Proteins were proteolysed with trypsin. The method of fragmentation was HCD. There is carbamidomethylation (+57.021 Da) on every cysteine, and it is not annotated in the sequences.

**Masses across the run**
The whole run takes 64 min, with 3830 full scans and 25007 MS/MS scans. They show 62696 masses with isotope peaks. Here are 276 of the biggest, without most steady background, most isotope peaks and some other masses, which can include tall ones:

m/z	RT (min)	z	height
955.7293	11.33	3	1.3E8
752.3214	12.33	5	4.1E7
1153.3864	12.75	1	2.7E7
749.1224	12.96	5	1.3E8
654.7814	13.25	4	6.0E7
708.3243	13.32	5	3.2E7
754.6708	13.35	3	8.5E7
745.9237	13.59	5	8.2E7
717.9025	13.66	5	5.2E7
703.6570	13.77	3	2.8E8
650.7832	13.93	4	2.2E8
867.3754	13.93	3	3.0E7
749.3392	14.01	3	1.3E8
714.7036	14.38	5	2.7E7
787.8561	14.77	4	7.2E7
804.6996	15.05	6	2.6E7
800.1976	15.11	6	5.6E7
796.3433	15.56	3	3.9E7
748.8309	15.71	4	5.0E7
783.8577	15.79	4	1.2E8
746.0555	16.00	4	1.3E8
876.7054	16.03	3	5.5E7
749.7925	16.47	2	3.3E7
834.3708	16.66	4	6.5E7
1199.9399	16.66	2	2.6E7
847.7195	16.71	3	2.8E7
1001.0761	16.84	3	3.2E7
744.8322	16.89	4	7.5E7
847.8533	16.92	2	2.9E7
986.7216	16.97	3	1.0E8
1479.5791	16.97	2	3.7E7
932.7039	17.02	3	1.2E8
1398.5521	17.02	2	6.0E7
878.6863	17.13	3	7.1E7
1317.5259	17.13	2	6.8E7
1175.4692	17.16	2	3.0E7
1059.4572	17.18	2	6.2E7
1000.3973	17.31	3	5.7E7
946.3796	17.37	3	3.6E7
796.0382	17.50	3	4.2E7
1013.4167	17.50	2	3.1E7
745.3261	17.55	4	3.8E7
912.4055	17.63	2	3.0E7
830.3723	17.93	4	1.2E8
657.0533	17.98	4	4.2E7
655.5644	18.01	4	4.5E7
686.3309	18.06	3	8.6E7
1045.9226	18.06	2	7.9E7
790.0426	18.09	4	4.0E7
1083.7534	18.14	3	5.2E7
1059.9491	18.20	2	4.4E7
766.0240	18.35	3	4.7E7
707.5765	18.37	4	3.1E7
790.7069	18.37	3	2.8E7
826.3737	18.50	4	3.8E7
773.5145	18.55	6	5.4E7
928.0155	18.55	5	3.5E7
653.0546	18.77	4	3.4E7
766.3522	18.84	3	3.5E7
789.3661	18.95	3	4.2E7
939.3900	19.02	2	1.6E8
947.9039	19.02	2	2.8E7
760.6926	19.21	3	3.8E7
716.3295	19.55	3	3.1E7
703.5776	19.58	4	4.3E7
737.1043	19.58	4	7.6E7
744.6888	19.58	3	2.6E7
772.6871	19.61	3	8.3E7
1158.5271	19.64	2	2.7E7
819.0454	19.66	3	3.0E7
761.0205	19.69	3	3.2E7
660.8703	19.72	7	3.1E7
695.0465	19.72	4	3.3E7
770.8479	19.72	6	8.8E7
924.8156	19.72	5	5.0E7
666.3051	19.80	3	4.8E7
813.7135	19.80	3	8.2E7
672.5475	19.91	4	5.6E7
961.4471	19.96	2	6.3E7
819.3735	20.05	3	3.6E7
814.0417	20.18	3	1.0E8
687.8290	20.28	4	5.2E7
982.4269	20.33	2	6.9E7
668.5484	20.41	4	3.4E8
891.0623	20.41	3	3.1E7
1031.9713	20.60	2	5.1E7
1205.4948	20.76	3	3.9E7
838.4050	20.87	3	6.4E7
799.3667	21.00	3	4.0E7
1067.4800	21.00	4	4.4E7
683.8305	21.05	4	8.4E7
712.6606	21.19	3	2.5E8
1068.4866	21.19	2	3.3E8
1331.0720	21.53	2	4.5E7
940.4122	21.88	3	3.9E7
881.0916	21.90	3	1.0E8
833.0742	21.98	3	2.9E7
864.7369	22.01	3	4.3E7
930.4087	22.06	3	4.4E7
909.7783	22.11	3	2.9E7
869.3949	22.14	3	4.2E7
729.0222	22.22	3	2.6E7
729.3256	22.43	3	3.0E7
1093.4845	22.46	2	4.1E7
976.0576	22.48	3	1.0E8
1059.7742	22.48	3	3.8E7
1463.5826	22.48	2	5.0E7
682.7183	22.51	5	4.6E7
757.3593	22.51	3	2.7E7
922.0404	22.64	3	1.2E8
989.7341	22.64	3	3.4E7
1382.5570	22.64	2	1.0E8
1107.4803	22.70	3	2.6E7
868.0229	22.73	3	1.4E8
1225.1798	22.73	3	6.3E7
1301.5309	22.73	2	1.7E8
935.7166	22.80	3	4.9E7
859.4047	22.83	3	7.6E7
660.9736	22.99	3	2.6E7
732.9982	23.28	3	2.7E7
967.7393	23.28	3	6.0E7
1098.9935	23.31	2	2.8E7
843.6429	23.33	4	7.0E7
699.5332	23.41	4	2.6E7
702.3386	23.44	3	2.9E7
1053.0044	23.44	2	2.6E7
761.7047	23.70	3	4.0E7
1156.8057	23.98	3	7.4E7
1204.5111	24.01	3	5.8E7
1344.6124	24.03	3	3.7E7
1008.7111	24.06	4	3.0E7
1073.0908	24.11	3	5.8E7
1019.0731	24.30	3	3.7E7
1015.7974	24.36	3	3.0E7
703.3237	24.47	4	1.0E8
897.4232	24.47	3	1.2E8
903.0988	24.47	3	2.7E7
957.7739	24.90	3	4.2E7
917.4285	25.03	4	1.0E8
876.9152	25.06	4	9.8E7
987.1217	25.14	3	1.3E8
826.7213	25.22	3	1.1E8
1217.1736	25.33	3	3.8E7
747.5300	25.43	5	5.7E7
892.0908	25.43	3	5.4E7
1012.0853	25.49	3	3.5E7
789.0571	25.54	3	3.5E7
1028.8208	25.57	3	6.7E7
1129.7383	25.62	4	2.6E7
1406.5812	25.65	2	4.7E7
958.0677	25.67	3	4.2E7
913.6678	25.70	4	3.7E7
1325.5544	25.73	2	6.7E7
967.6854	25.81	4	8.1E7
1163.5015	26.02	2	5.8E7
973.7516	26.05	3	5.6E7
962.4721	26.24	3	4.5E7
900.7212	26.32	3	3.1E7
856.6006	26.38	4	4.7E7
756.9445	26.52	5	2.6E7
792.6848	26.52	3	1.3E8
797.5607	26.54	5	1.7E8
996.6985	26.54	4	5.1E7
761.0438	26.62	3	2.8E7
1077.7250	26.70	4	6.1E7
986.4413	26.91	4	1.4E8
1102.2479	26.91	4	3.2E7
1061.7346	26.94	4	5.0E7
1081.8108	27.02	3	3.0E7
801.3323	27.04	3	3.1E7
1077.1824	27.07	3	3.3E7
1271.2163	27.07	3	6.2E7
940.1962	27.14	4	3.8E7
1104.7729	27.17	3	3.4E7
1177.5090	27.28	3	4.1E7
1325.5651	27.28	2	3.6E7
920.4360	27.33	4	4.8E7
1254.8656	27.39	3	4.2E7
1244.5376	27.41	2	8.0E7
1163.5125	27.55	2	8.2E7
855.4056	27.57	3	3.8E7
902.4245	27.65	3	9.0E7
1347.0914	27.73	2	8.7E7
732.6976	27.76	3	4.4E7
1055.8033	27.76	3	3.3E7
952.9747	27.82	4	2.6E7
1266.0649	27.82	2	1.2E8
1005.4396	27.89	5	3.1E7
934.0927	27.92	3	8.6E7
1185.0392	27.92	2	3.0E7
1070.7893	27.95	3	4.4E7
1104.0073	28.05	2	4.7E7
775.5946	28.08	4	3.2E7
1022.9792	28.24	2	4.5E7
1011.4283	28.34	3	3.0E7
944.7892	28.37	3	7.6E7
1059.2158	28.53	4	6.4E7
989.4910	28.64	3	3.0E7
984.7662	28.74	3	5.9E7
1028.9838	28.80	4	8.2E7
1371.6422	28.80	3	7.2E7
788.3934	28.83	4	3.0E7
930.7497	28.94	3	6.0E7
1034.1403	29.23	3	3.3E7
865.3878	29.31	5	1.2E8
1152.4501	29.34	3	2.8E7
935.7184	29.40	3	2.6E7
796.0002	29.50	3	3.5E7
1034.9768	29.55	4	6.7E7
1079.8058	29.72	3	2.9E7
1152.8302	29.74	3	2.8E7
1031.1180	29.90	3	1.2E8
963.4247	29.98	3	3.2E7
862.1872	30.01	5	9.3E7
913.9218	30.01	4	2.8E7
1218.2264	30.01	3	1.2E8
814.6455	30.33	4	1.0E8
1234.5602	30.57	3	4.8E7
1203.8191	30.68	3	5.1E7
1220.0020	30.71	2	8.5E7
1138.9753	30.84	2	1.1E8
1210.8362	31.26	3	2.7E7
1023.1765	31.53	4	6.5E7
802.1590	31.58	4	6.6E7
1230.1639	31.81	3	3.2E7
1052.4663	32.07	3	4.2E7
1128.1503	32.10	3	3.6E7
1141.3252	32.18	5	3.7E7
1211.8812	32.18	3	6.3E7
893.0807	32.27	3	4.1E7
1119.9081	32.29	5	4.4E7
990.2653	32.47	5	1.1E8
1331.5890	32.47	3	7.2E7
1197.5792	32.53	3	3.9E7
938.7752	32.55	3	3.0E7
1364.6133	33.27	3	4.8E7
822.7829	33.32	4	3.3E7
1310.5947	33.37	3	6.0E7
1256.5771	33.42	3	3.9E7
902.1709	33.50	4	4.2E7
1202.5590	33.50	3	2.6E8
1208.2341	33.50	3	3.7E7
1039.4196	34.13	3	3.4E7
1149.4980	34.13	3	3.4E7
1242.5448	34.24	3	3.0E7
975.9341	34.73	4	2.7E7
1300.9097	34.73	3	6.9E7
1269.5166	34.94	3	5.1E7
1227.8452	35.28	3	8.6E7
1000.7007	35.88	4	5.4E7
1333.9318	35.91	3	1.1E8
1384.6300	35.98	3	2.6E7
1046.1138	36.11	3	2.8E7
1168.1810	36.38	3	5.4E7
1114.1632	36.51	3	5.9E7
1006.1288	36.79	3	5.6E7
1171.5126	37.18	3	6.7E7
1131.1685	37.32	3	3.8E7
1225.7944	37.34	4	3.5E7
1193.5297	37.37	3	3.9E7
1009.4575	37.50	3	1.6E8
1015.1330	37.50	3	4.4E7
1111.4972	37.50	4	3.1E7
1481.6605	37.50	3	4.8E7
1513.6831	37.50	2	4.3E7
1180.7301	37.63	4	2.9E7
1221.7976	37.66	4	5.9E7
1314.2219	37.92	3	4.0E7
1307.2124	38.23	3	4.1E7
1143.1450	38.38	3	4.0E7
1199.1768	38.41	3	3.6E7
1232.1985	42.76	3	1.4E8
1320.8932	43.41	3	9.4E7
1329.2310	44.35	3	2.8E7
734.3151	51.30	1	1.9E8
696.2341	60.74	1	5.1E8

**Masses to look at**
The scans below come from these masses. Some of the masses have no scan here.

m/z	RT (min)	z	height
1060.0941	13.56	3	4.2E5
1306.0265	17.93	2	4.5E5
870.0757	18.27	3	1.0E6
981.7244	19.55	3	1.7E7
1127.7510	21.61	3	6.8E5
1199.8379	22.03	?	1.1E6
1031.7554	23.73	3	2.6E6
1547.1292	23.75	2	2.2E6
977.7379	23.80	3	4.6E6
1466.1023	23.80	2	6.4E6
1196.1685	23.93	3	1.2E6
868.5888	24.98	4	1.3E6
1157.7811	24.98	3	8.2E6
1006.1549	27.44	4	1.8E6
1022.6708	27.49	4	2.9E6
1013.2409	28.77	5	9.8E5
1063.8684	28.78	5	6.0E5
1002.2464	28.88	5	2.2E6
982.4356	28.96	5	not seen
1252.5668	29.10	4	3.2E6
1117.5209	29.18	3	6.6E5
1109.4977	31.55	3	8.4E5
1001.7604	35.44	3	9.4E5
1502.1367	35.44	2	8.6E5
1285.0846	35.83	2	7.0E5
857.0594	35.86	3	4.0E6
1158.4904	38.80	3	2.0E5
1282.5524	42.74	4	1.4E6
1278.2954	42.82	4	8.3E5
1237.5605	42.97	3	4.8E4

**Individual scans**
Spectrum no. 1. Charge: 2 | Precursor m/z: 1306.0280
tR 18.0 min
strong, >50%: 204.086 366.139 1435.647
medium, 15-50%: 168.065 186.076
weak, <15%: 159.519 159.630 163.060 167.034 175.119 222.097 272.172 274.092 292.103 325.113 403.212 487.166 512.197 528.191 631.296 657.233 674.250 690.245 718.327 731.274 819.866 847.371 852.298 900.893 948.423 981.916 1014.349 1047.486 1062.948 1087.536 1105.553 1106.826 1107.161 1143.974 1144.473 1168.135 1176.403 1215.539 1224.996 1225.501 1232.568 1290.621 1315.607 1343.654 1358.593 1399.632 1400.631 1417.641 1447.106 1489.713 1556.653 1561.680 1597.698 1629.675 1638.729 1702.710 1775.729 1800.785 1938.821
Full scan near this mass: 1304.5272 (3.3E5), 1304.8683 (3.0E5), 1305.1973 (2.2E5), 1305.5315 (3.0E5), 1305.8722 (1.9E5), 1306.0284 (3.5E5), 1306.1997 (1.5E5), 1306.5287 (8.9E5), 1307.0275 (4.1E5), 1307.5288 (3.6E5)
Candidate peptides:
* ANVTSENNMPR carrying about 1378 Da of N-glycan of unsettled composition (fairly confident, 90%)
Fragment assignments: ox HexNAc-2H2O 168.065, y_1 175.119, ox HexNAc-H2O 186.076, ox HexNAc 204.086, y_2 272.172, ox HexHexNAc 366.139, y_3 403.212, ox Hex2HexNAc 528.191, y_5 631.296, Y1++ 718.327, Y2++ 819.866, y_7 847.371, Y3++ 900.893, y_8 948.423, Y4++ 981.916, y_9 1047.486, Y5++ 1062.948, Y0 1232.568, Y1 1435.647, Y2 1638.729, Y3 1800.785

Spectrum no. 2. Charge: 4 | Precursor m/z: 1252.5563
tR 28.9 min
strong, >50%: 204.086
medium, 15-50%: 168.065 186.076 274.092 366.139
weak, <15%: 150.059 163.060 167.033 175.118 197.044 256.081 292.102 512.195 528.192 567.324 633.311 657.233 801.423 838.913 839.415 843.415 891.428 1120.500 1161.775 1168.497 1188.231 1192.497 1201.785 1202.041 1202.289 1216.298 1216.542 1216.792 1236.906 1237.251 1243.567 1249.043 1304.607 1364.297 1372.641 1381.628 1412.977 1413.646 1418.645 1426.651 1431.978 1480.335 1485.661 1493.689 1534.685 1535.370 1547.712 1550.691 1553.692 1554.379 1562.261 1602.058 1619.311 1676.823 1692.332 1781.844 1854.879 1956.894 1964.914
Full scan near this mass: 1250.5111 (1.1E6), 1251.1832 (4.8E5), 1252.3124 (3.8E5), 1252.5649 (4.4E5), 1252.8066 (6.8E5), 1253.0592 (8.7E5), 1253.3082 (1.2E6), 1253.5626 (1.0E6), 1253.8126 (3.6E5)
Candidate peptides: none found

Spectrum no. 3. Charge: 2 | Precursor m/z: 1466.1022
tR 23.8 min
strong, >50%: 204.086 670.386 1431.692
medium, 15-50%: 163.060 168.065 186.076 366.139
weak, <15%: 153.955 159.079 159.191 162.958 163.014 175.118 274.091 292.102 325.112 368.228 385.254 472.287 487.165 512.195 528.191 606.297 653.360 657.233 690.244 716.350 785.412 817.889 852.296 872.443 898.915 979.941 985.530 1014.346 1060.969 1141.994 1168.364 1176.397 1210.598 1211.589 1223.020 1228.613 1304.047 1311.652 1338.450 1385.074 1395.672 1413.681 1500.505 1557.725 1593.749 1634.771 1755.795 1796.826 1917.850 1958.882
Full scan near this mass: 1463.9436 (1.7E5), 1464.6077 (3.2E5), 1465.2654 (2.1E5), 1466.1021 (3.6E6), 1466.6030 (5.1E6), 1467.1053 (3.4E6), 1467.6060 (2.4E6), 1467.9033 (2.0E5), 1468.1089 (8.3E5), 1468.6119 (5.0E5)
Candidate peptides:
* ENISDPTSPLR plus an N-glycan near 1703 Da; its composition is open (fairly confident, 90%)
Fragment assignments: ox HexNAc-2H2O 168.065, y_1 175.118, ox HexNAc-H2O 186.076, ox HexNAc 204.086, ox HexHexNAc 366.139, y_3-NH3 368.228, y_3 385.254, y_4 472.287, ox Hex2HexNAc 528.191, y_6-NH3 653.360, y_6 670.386, Y1++ 716.350, y_7 785.412, Y2++ 817.889, y_8 872.443, Y3++ 898.915, Y4++ 979.941, y_9 985.530, Y5++ 1060.969, Y0 1228.613, Y1 1431.692, Y2 1634.771, Y3 1796.826, Y4 1958.882

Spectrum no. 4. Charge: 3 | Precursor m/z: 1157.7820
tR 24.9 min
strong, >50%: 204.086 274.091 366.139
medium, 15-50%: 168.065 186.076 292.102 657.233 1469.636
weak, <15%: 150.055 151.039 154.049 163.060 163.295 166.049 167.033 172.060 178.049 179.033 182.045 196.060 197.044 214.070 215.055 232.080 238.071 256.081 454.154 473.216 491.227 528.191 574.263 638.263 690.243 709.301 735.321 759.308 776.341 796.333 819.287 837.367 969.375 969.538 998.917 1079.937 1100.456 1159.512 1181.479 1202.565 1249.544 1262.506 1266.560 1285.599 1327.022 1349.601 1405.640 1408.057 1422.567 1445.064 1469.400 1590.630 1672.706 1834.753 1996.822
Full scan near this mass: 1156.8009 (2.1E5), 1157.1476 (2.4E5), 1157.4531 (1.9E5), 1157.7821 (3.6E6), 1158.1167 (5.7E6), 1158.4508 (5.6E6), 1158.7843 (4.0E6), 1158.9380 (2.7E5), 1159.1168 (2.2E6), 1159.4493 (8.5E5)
Candidate peptides:
* LGN[Glycan:HexNAc4Hex5NeuAc2]WSAM[Oxidation]PSCK (fairly confident, 90%)
Fragment assignments: ox HexNAc-2H2O 168.065, ox HexNAc-H2O 186.076, ox HexNAc 204.086, ox NeuAc-H2O 274.091, ox NeuAc 292.102, ox HexHexNAc 366.139, y_4-H2O 473.216, y_4 491.227, ox Hex2HexNAc 528.191, y_5-CH4SO 574.263, y_5 638.263, ox HexHexNAcNeuAc 657.233, y_6 709.301, Y1++ 735.321, b_7-NH3 759.308, b_7 776.341, y_7 796.333, Y4++ 998.917, Y5++ 1079.937, Y0 1266.560, Y1 1469.636, Y2 1672.706, Y4 1996.822

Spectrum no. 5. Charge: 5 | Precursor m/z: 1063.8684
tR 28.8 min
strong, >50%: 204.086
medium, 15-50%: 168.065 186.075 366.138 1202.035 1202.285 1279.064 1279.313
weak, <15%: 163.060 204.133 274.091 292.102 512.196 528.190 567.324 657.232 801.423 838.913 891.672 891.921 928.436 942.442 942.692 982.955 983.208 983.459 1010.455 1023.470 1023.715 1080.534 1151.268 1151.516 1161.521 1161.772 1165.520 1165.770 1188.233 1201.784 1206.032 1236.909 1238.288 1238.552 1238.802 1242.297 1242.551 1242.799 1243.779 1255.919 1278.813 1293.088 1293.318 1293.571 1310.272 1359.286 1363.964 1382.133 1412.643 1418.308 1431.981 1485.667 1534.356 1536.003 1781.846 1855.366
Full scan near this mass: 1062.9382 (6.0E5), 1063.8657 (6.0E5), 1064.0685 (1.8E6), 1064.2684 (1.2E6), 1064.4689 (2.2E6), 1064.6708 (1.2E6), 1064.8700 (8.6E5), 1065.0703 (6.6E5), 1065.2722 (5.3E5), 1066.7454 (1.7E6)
Candidate peptides: unidentified

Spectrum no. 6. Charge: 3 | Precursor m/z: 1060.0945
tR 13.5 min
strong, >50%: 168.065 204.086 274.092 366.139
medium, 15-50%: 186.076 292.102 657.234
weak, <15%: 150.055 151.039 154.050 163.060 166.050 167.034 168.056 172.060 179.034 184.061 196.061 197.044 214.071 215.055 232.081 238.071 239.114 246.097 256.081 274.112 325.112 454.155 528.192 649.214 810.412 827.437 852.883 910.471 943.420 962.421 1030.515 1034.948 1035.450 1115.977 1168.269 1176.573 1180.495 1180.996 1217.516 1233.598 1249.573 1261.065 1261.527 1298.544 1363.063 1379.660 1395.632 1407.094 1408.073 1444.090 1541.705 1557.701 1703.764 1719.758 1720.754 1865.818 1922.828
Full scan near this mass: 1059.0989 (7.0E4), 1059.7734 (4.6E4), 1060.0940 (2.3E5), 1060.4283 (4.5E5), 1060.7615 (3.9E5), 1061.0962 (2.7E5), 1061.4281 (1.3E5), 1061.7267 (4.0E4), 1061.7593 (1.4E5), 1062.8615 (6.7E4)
Candidate peptides: unassigned

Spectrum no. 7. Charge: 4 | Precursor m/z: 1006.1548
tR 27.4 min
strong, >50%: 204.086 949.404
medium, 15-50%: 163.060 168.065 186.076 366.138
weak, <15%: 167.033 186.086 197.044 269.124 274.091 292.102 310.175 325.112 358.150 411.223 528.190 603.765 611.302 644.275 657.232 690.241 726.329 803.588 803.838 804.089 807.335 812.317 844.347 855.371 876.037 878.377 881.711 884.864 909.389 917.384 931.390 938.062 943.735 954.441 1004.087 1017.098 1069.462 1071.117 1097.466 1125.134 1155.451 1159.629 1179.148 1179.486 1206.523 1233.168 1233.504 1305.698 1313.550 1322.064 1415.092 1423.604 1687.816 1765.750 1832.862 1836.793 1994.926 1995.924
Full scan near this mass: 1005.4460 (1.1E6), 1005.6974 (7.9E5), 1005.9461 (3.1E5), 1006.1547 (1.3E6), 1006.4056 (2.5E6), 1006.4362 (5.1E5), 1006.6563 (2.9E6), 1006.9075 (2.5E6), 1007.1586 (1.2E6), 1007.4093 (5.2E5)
Candidate peptides:
* NATYGHYAPGEEFHDVEDAETYK plus an N-glycan near 1378 Da; its composition is open (fairly confident, 90%)
Fragment assignments: ox HexNAc-2H2O 168.065, ox HexNAc-H2O 186.076, b_2 186.086, ox HexNAc 204.086, b_3-H2O 269.124, y_2 310.175, int(YGH) 358.150, ox HexHexNAc 366.138, y_3 411.223, ox Hex2HexNAc 528.190, y_10++ 603.765, y_5 611.302, b_6 644.275, y_6 726.329, Y3++++ 803.588, Y3++++ M+1 803.838, Y3++++ M+2 804.089, b_7 807.335, y_7 855.371, b_8 878.377, Y0+++ 881.711, Y1+++ 949.404, y_8 954.441, Y2+++ 1017.098, y_9 1069.462, Y3+++ 1071.117, y_19++ 1097.466, Y4+++ 1125.134, Y5+++ 1179.148, Y5+++ M+1 1179.486, y_10 1206.523, Y0++ 1322.064, Y1++ 1423.604, y_15 1765.750, y_16 1836.793

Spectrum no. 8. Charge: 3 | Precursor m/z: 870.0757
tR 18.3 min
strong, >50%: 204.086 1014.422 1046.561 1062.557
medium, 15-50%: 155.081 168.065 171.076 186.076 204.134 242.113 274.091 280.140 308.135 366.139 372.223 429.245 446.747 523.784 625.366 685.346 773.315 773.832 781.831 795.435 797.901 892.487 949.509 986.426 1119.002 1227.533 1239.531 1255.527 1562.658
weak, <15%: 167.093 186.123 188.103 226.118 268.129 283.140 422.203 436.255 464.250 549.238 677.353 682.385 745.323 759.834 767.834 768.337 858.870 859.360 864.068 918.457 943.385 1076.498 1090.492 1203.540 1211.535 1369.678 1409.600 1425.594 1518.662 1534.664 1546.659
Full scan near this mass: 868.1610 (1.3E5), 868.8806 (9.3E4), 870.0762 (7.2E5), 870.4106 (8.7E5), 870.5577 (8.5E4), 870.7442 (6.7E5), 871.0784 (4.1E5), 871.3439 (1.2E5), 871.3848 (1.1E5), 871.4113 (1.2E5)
Candidate peptides:
* GDRGENGSP[Oxidation]GAPGAP[Oxidation]GHP[Oxidation]GPP[Oxidation]GPVGPAGK (doubtful, 25%)
* GDRGENGSP[Oxidation]GAP[Oxidation]GAP[Oxidation]GHPGPP[Oxidation]GPVGPAGK (doubtful, 15%)
* something else (tentative, 60%)
The doubt is over which residue is modified.
Fragment assignments (first sequence): int(PG) 155.081, int(P[Oxidation]G) 171.076, y_2-H2O 186.123, y_2 204.134, int(GAP) 226.118, int(P[Oxidation]GA) 242.113, int(P[Oxidation]GP) 268.129, int(GAPG) 283.140, int(P[Oxidation]GH) 308.135, y_4 372.223, y_5 429.245, y_10++ 446.747, int(PP[Oxidation]GPV) 464.250, y_7 625.366, y_8 682.385, y_15++ 685.346, a_8 745.323, b_8 773.315, b_17++ 773.832, y_9 795.435, y_18++ 797.901, b_19++ 858.870, p-H2O+++ 864.068, y_10 892.487, y_21++ 918.457, b_10 943.385, y_11 949.509, a_11 986.426, b_11 1014.422, y_12 1062.557, b_24++ 1090.492, b_25++ 1119.002, a_14 1211.535, b_14 1239.531, y_15 1369.678, b_16 1409.600, a_17 1518.662, b_17 1546.659

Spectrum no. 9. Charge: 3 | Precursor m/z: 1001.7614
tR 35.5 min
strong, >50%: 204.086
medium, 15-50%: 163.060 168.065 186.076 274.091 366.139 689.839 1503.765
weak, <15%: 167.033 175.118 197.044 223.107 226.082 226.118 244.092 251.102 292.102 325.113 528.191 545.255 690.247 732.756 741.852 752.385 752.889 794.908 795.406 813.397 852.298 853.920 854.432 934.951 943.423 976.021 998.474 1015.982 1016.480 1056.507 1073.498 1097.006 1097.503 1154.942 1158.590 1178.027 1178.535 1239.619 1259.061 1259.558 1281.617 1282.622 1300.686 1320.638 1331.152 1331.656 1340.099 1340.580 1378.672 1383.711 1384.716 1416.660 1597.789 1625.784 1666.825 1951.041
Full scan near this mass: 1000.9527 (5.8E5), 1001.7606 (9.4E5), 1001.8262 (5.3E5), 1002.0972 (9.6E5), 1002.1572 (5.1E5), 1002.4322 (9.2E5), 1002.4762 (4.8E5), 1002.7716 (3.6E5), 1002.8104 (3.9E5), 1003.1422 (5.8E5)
Candidate peptides:
* SYFSSLNLTIR with an N-glycan of about 1703 Da, composition not settled (fairly confident, 90%)
Fragment assignments: ox HexNAc-2H2O 168.065, y_1 175.118, ox HexNAc-H2O 186.076, ox HexNAc 204.086, a_2 223.107, b_2 251.102, ox HexHexNAc 366.139, ox Hex2HexNAc 528.191, Y1++ 752.385, Y1++ M+1 752.889, Y2++ 853.920, Y3++ 934.951, Y4++ 1015.982, Y5++ 1097.006, Y5++ M+1 1097.503, Y0 1300.686, Y1 1503.765

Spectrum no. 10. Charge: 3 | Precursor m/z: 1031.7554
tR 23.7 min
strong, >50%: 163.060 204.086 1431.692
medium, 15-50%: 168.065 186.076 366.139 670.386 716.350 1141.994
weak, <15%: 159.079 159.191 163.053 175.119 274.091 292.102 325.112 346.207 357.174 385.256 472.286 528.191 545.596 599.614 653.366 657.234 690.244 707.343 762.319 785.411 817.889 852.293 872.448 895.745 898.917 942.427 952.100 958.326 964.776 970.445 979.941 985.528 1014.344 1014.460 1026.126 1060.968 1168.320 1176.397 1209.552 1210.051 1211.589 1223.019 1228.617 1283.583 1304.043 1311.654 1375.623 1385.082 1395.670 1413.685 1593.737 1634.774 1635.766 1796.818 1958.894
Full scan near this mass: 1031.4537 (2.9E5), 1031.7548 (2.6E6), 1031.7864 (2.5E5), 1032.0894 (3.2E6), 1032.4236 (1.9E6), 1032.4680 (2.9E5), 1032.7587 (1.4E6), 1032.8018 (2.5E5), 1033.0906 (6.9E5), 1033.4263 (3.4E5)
Candidate peptides:
* ENISDPTSPLR plus an N-glycan near 1865 Da; its composition is open (fairly confident, 90%)
Fragment assignments: ox HexNAc-2H2O 168.065, y_1 175.119, ox HexNAc-H2O 186.076, ox HexNAc 204.086, b_3 357.174, ox HexHexNAc 366.139, y_3 385.256, y_4 472.286, ox Hex2HexNAc 528.191, Y2+++ 545.596, Y3+++ 599.614, y_6-NH3 653.366, y_6 670.386, Y1++ 716.350, y_7 785.411, Y2++ 817.889, y_8 872.448, Y3++ 898.917, Y4++ 979.941, y_9 985.528, Y5++ 1060.968, Y0 1228.617, Y1 1431.692, Y2 1634.774, Y2 M+1 1635.766, Y3 1796.818, Y4 1958.894

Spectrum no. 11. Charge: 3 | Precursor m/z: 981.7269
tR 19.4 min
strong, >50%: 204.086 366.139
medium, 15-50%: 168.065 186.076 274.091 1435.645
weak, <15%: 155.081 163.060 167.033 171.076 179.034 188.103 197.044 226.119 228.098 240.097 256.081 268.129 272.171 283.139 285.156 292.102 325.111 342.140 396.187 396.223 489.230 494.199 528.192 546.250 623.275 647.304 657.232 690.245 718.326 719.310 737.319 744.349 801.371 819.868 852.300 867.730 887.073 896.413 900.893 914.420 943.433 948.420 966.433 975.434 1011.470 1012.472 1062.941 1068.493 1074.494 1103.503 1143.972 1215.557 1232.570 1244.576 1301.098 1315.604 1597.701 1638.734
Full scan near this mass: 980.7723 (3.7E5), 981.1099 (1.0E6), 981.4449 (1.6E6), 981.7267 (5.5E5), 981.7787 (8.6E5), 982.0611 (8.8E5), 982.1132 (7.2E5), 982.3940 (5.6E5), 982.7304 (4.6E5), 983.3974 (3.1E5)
Candidate peptides:
* AN[Glycan:HexNAc3Hex5NeuAc1]VTSENNMPR (fairly confident, 90%)
Fragment assignments: ox HexNAc-2H2O 168.065, ox HexNAc-H2O 186.076, ox HexNAc 204.086, b_3-NH3 268.129, y_2 272.171, ox NeuAc-H2O 274.091, b_3 285.156, ox NeuAc 292.102, ox HexHexNAc 366.139, ox Hex2HexNAc 528.192, ox HexHexNAcNeuAc 657.232, Y1++ 718.326, Y2++ 819.868, Y3++ 900.893, y_8 948.420, Y5++ 1062.941, Y0 1232.570, Y1 1435.645, Y2 1638.734

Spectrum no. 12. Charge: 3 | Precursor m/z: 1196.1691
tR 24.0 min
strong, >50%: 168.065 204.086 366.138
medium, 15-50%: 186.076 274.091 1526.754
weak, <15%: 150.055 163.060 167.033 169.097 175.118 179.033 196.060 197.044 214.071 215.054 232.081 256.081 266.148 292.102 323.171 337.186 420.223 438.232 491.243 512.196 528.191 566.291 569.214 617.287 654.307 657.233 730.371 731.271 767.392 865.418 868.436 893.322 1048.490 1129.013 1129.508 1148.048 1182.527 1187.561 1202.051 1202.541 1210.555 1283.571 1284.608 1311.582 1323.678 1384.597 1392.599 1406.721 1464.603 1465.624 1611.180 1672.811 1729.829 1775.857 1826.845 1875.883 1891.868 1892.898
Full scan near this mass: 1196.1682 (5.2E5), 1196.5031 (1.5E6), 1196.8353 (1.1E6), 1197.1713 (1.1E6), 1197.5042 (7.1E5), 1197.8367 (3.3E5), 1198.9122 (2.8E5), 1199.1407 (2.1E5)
Candidate peptides:
* IVN[Glycan:HexNAc5Hex5Fuc1NeuAc1]ETLYENTK (fairly confident, 90%)
Fragment assignments: ox HexNAc-2H2O 168.065, ox HexNAc-H2O 186.076, ox HexNAc 204.086, ox NeuAc-H2O 274.091, ox NeuAc 292.102, ox HexHexNAc 366.138, b_4-H2O 438.232, y_4 491.243, ox HexHexNAcFuc 512.196, ox Hex2HexNAc 528.191, y_5 654.307, ox HexHexNAcNeuAc 657.233, y_6 767.392, Y2++ 865.418, y_7 868.436, Y0 1323.678, Y1 1526.754, Y1+Fuc 1672.811, Y2 1729.829, Y2+Fuc 1875.883, Y3 1891.868

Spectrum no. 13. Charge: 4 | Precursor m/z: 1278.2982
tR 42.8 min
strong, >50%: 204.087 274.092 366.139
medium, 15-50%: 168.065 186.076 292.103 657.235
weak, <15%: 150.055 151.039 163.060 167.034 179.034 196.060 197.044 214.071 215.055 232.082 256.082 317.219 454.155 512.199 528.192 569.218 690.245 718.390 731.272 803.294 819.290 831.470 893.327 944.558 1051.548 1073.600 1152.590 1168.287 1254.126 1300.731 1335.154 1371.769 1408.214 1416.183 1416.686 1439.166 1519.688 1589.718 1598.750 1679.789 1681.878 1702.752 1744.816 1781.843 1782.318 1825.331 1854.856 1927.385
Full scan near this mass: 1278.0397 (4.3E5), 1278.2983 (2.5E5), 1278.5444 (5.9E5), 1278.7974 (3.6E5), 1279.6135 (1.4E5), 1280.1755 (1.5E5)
Candidate peptides:
* VLSN[Glycan:HexNAc5Hex6Fuc1NeuAc3]NSDANLELINTWVAK picked at isotope +2 (fairly confident, 90%)
Fragment assignments: ox HexNAc-2H2O 168.065, ox HexNAc-H2O 186.076, ox HexNAc 204.087, ox NeuAc-H2O 274.092, ox NeuAc 292.103, y_3 317.219, ox HexHexNAc 366.139, ox HexHexNAcFuc 512.199, ox Hex2HexNAc 528.192, ox HexHexNAcNeuAc 657.235, y_6 718.390, y_7 831.470, y_8 944.558, y_9 1073.600, Y1++ 1152.590, Y2++ 1254.126, y_11 1300.731, Y3++ 1335.154, y_12 1371.769, Y4++ 1416.183, Y4++ M+1 1416.686

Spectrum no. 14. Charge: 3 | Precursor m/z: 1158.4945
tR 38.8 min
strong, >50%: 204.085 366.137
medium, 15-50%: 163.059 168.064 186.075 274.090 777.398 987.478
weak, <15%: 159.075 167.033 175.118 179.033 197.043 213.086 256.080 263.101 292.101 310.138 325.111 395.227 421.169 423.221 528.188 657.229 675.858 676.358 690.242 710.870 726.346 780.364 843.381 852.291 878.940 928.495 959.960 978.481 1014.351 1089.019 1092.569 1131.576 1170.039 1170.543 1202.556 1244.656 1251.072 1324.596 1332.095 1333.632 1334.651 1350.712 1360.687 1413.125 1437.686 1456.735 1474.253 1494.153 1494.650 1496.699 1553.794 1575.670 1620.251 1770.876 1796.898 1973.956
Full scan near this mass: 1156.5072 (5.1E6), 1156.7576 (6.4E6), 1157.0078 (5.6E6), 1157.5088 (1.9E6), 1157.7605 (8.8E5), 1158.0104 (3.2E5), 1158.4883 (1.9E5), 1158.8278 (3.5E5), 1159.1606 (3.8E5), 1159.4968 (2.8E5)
Candidate peptides:
* SAFDPPDIPVCLLGNR carrying about 1703 Da of N-glycan of unsettled composition (fairly confident, 90%)
Fragment assignments: b_2 159.075, ox HexNAc-2H2O 168.064, y_1 175.118, ox HexNAc-H2O 186.075, ox HexNAc 204.085, int(DP) 213.086, int(FD) 263.101, int(DPP) 310.138, ox HexHexNAc 366.137, b_4 421.169, int(PPDI) 423.221, ox Hex2HexNAc 528.188, y_12++ 675.858, y_12++ M+1 676.358, Y2+++ 726.346, Y3+++ 780.364, b_8 843.381, y_8 928.495, Y1++ 987.478, Y2++ 1089.019, Y3++ 1170.039, Y3++ M+1 1170.543, Y4++ 1251.072, Y5++ 1332.095, y_12 1350.712, Y0 1770.876, Y1 1973.956

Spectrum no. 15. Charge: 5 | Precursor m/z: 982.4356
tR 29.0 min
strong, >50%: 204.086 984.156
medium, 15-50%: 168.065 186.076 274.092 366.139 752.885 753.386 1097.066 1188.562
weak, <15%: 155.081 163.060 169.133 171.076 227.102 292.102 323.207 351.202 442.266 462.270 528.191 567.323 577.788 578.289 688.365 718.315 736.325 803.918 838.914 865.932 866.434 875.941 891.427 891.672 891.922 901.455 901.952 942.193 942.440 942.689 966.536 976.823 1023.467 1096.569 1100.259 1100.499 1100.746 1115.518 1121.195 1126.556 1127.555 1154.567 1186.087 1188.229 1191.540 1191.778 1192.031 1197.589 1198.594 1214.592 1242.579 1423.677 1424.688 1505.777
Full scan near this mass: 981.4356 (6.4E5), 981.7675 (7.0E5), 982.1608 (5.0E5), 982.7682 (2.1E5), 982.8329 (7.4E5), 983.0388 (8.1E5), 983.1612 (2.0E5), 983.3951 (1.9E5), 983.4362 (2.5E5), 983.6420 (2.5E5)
Candidate peptides: unknown

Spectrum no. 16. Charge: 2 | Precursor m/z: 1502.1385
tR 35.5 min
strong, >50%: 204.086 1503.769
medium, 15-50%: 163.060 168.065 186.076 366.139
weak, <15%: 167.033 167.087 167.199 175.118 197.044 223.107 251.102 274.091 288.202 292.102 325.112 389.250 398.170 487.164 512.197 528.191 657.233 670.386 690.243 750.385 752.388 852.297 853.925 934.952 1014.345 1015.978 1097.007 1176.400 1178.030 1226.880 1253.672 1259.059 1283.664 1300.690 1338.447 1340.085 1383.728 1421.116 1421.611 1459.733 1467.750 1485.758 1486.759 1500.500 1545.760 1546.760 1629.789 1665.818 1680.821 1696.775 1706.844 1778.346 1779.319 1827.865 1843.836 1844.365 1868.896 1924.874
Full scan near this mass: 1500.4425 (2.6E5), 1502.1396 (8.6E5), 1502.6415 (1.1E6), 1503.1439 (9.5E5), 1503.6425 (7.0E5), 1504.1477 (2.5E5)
Candidate peptides:
* SYFSSLNLTIR with an N-glycan of about 1703 Da, composition not settled (fairly confident, 90%)
Fragment assignments: ox HexNAc-2H2O 168.065, y_1 175.118, ox HexNAc-H2O 186.076, ox HexNAc 204.086, a_2 223.107, b_2 251.102, y_2 288.202, ox HexHexNAc 366.139, y_3 389.250, b_3 398.170, ox Hex2HexNAc 528.191, Y1++ 752.388, Y2++ 853.925, Y3++ 934.952, Y4++ 1015.978, Y5++ 1097.007, Y0 1300.690, Y1 1503.769, Y2 1706.844, Y3 1868.896

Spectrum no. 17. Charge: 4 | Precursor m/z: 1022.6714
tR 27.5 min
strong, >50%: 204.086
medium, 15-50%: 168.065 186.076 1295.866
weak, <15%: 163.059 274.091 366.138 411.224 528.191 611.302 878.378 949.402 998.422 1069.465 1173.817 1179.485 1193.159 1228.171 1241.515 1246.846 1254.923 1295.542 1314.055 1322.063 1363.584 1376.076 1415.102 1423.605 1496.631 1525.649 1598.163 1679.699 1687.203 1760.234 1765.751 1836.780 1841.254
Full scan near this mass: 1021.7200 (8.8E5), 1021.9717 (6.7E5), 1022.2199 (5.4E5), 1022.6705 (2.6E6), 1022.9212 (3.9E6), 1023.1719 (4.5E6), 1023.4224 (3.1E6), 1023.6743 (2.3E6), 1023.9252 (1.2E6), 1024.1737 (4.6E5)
Candidate peptides:
* N[Glycan:HexNAc4Hex3Fuc1]ATYGHYAPGEEFHDVEDAETYK (fairly confident, 90%)
Fragment assignments: ox HexNAc-2H2O 168.065, ox HexNAc-H2O 186.076, ox HexNAc 204.086, ox HexHexNAc 366.138, y_3 411.224, ox Hex2HexNAc 528.191, y_5 611.302, b_8 878.378, Y1+++ 949.402, y_9 1069.465, Y0++ 1322.063, Y1++ 1423.605, Y1+Fuc++ 1496.631, Y2+Fuc++ 1598.163, Y4++ 1687.203, y_15 1765.751, y_16 1836.780

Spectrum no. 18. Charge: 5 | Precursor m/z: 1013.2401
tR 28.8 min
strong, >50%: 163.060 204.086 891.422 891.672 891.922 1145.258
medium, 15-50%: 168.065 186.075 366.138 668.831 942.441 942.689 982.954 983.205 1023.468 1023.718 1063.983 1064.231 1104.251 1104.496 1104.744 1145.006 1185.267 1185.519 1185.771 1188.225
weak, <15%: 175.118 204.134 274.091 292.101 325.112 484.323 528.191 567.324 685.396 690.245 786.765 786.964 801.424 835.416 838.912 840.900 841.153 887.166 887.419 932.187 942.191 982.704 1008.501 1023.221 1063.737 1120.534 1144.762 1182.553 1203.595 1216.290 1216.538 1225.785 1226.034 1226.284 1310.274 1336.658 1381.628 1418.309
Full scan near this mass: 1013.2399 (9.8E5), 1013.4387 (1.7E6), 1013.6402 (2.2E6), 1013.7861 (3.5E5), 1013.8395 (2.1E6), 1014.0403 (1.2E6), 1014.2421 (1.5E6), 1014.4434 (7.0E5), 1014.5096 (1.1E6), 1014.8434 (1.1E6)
Candidate peptides: no confident match

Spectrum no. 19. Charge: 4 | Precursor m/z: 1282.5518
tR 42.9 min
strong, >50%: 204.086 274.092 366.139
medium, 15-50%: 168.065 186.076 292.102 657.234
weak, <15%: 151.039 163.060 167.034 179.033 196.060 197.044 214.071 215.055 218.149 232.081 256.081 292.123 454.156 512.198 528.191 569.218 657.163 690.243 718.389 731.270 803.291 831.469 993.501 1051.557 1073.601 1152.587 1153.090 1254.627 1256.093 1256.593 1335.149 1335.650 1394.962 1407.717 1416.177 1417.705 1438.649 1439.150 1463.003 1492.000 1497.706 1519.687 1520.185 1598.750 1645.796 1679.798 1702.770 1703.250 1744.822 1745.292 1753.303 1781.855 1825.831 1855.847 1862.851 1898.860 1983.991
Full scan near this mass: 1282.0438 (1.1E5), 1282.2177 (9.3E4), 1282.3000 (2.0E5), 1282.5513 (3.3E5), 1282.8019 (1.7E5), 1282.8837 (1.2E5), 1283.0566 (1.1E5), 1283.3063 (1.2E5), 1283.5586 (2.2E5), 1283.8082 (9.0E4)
Candidate peptides:
* VLSNNSDANLELINTWVAK with an N-glycan of about 3026 Da, composition not settled (fairly confident, 90%)
Fragment assignments: ox HexNAc-2H2O 168.065, ox HexNAc-H2O 186.076, ox HexNAc 204.086, y_2 218.149, ox HexHexNAc 366.139, ox HexHexNAcFuc 512.198, ox Hex2HexNAc 528.191, y_6 718.389, y_7 831.469, y_9 1073.601, Y1++ 1152.587, Y1++ M+1 1153.090, Y3++ 1335.149, Y3++ M+1 1335.650, Y4++ 1416.177, y_18-H2O 1983.991

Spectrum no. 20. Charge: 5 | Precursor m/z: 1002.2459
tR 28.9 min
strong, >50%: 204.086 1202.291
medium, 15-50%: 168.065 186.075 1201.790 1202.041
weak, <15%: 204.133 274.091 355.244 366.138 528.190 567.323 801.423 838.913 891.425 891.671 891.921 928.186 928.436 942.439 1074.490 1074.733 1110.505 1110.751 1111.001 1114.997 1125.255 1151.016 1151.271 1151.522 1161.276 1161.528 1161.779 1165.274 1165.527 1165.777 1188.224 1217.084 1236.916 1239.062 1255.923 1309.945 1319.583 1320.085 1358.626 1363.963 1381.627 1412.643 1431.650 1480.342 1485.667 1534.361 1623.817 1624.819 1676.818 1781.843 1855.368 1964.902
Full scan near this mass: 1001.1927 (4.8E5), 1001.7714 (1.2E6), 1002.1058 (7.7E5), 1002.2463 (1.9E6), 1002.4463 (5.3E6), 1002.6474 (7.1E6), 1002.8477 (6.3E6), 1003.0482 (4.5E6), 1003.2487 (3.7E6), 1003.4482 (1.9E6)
Candidate peptides:
* VVRPDSELGERPPEDN[Glycan:HexNAc5Hex3Fuc1]QSFQYDHEAFLGK (fairly confident, 90%)
Fragment assignments: ox HexNAc-2H2O 168.065, ox HexNAc-H2O 186.075, ox HexNAc 204.086, y_2 204.133, b_3 355.244, ox HexHexNAc 366.138, ox Hex2HexNAc 528.190, b_5 567.323, y_7 801.423, b_15++ 838.913, Y1++++ 891.425, Y1++++ M+1 891.671, Y1++++ M+2 891.921, Y1+++ 1188.224, Y1+Fuc+++ 1236.916, Y2+++ 1255.923, Y3+++ 1309.945, Y4+++ 1363.963, b_15 1676.818, Y1++ 1781.843

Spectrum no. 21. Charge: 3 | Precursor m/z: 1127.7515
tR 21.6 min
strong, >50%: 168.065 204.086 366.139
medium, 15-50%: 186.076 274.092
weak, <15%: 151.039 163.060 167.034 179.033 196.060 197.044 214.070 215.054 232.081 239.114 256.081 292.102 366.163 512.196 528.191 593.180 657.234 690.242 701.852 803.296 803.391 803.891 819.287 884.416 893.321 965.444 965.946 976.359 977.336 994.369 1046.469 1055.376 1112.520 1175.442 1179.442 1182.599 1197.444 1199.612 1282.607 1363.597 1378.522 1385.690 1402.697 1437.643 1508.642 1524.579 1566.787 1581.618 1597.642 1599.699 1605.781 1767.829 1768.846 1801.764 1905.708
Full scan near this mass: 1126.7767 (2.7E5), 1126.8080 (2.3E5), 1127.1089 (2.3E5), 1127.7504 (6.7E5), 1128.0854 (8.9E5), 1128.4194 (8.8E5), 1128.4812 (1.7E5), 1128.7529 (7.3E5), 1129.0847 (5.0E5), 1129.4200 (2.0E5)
Candidate peptides:
* ASCNCSNSIY carrying about 2206 Da of N-glycan of unsettled composition (fairly confident, 90%)
Fragment assignments: ox HexNAc-2H2O 168.065, ox HexNAc-H2O 186.076, ox HexNAc 204.086, ox NeuAc-H2O 274.092, ox NeuAc 292.102, ox HexHexNAc 366.139, ox HexHexNAcFuc 512.196, ox Hex2HexNAc 528.191, b_5 593.180, ox HexHexNAcNeuAc 657.234, b_9-H2O 976.359, b_9-NH3 977.336, b_9 994.369, Y0 1175.442, Y1 1378.522, Y1+Fuc 1524.579, Y2 1581.618, Y4 1905.708

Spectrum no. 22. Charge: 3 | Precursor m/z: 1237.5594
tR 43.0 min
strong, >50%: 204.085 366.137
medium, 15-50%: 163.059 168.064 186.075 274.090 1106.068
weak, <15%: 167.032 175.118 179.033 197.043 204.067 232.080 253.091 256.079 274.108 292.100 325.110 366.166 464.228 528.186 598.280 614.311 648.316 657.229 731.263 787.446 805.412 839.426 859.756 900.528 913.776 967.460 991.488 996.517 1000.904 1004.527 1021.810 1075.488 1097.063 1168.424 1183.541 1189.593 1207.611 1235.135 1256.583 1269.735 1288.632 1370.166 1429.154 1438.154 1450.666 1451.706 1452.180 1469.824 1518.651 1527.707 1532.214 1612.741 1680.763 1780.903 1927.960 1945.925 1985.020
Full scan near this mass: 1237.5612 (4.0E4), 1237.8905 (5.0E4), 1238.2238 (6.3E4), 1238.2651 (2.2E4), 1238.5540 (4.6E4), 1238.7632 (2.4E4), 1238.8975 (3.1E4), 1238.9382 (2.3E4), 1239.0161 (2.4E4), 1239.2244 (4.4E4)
Candidate peptides:
* DHNATSILQQLPLLSAMR, glycosylated (about 1703 Da of glycan, composition uncertain) (fairly confident, 90%)
Fragment assignments: ox HexNAc-2H2O 168.064, y_1 175.118, ox HexNAc-H2O 186.075, ox HexNAc 204.085, b_2 253.091, ox HexHexNAc 366.137, y_4 464.228, ox Hex2HexNAc 528.186, y_7 787.446, Y2+++ 805.412, y_8 900.528, Y5+++ 967.460, Y0++ 1004.527, Y1++ 1106.068, Y2++ 1207.611, y_11 1269.735, Y3++ 1288.632, Y5++ 1450.666, y_13 1469.824

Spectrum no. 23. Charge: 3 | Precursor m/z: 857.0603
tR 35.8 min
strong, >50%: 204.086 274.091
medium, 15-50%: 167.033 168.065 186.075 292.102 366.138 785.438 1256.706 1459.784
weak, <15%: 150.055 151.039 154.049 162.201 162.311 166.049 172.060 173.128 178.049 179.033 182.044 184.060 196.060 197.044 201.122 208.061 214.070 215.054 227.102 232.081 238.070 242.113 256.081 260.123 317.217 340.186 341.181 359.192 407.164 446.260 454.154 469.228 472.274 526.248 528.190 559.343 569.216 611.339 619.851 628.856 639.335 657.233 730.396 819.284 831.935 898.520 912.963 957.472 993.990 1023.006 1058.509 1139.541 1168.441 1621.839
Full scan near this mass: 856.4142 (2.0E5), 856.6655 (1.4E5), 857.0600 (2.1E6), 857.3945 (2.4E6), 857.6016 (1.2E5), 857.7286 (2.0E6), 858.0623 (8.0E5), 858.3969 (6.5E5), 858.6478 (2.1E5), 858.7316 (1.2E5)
Candidate peptides:
* SATVIPEIEGIK, carrying O-linked sugar of composition HexNAc2Hex2NeuAc2 (+1312.455 Da) at an undetermined site (fairly confident, 90%)
Fragment assignments: ox HexNAc-2H2O 168.065, int(TV-CO) 173.128, ox HexNAc-H2O 186.075, int(TV) 201.122, ox HexNAc 204.086, int(PE) 227.102, b_3-H2O 242.113, b_3 260.123, ox NeuAc-H2O 274.091, ox NeuAc 292.102, y_3 317.217, int(IPE) 340.186, b_4-H2O 341.181, b_4 359.192, ox HexHexNAc 366.138, y_4 446.260, int(PEIE) 469.228, b_5 472.274, int(PEIEG) 526.248, ox Hex2HexNAc 528.190, y_5 559.343, Y0++ 628.856, int(PEIEGI) 639.335, ox HexHexNAcNeuAc 657.233, Y1++ 730.396, y_7 785.438, y_8 898.520, Y0 1256.706, Y1 1459.784

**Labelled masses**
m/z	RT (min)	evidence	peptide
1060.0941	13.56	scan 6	no label
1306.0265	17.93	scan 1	ANVTSENNMPR carrying about 1378 Da of N-glycan of unsettled composition
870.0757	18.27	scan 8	GDRGENGSP[Oxidation]GAPGAP[Oxidation]GHP[Oxidation]GPP[Oxidation]GPVGPAGK (only a guess)
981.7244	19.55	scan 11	AN[Glycan:HexNAc3Hex5NeuAc1]VTSENNMPR
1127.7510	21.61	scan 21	ASCNCSNSIY plus an N-glycan near 2206 Da; its composition is open
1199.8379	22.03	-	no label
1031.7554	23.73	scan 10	ENISDPTSPLR plus an N-glycan near 1865 Da; its composition is open
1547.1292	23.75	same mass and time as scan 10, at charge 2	ENISDPTSPLR plus an N-glycan near 1865 Da; its composition is open
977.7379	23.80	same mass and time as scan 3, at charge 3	ENISDPTSPLR carrying about 1703 Da of N-glycan of unsettled composition
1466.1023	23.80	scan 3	ENISDPTSPLR plus an N-glycan near 1703 Da; its composition is open
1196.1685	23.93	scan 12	IVN[Glycan:HexNAc5Hex5Fuc1NeuAc1]ETLYENTK
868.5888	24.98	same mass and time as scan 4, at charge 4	LGN[Glycan:HexNAc4Hex5NeuAc2]WSAM[Oxidation]PSCK
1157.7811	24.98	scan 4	LGN[Glycan:HexNAc4Hex5NeuAc2]WSAM[Oxidation]PSCK
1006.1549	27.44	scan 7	NATYGHYAPGEEFHDVEDAETYK, glycosylated (about 1378 Da of glycan, composition uncertain)
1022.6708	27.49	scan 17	N[Glycan:HexNAc4Hex3Fuc1]ATYGHYAPGEEFHDVEDAETYK
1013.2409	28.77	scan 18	no label
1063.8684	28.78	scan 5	no label
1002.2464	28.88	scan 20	VVRPDSELGERPPEDN[Glycan:HexNAc5Hex3Fuc1]QSFQYDHEAFLGK
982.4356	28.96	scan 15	no label
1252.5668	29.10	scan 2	no label
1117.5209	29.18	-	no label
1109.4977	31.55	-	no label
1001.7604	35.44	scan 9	SYFSSLNLTIR with an N-glycan of about 1703 Da, composition not settled
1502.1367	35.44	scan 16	SYFSSLNLTIR, glycosylated (about 1703 Da of glycan, composition uncertain)
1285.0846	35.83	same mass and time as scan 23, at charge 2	SATVIPEIEGIK + O-linked sugar of composition HexNAc2Hex2NeuAc2 (+1312.455 Da) (site open)
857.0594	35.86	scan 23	SATVIPEIEGIK, carrying O-linked sugar of composition HexNAc2Hex2NeuAc2 (+1312.455 Da) at an undetermined site
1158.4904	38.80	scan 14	SAFDPPDIPVCLLGNR carrying about 1703 Da of N-glycan of unsettled composition
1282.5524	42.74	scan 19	VLSNNSDANLELINTWVAK with an N-glycan of about 3026 Da, composition not settled
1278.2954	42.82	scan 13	VLSN[Glycan:HexNAc5Hex6Fuc1NeuAc3]NSDANLELINTWVAK picked at isotope +2
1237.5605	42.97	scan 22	DHNATSILQQLPLLSAMR plus an N-glycan near 1703 Da; its composition is open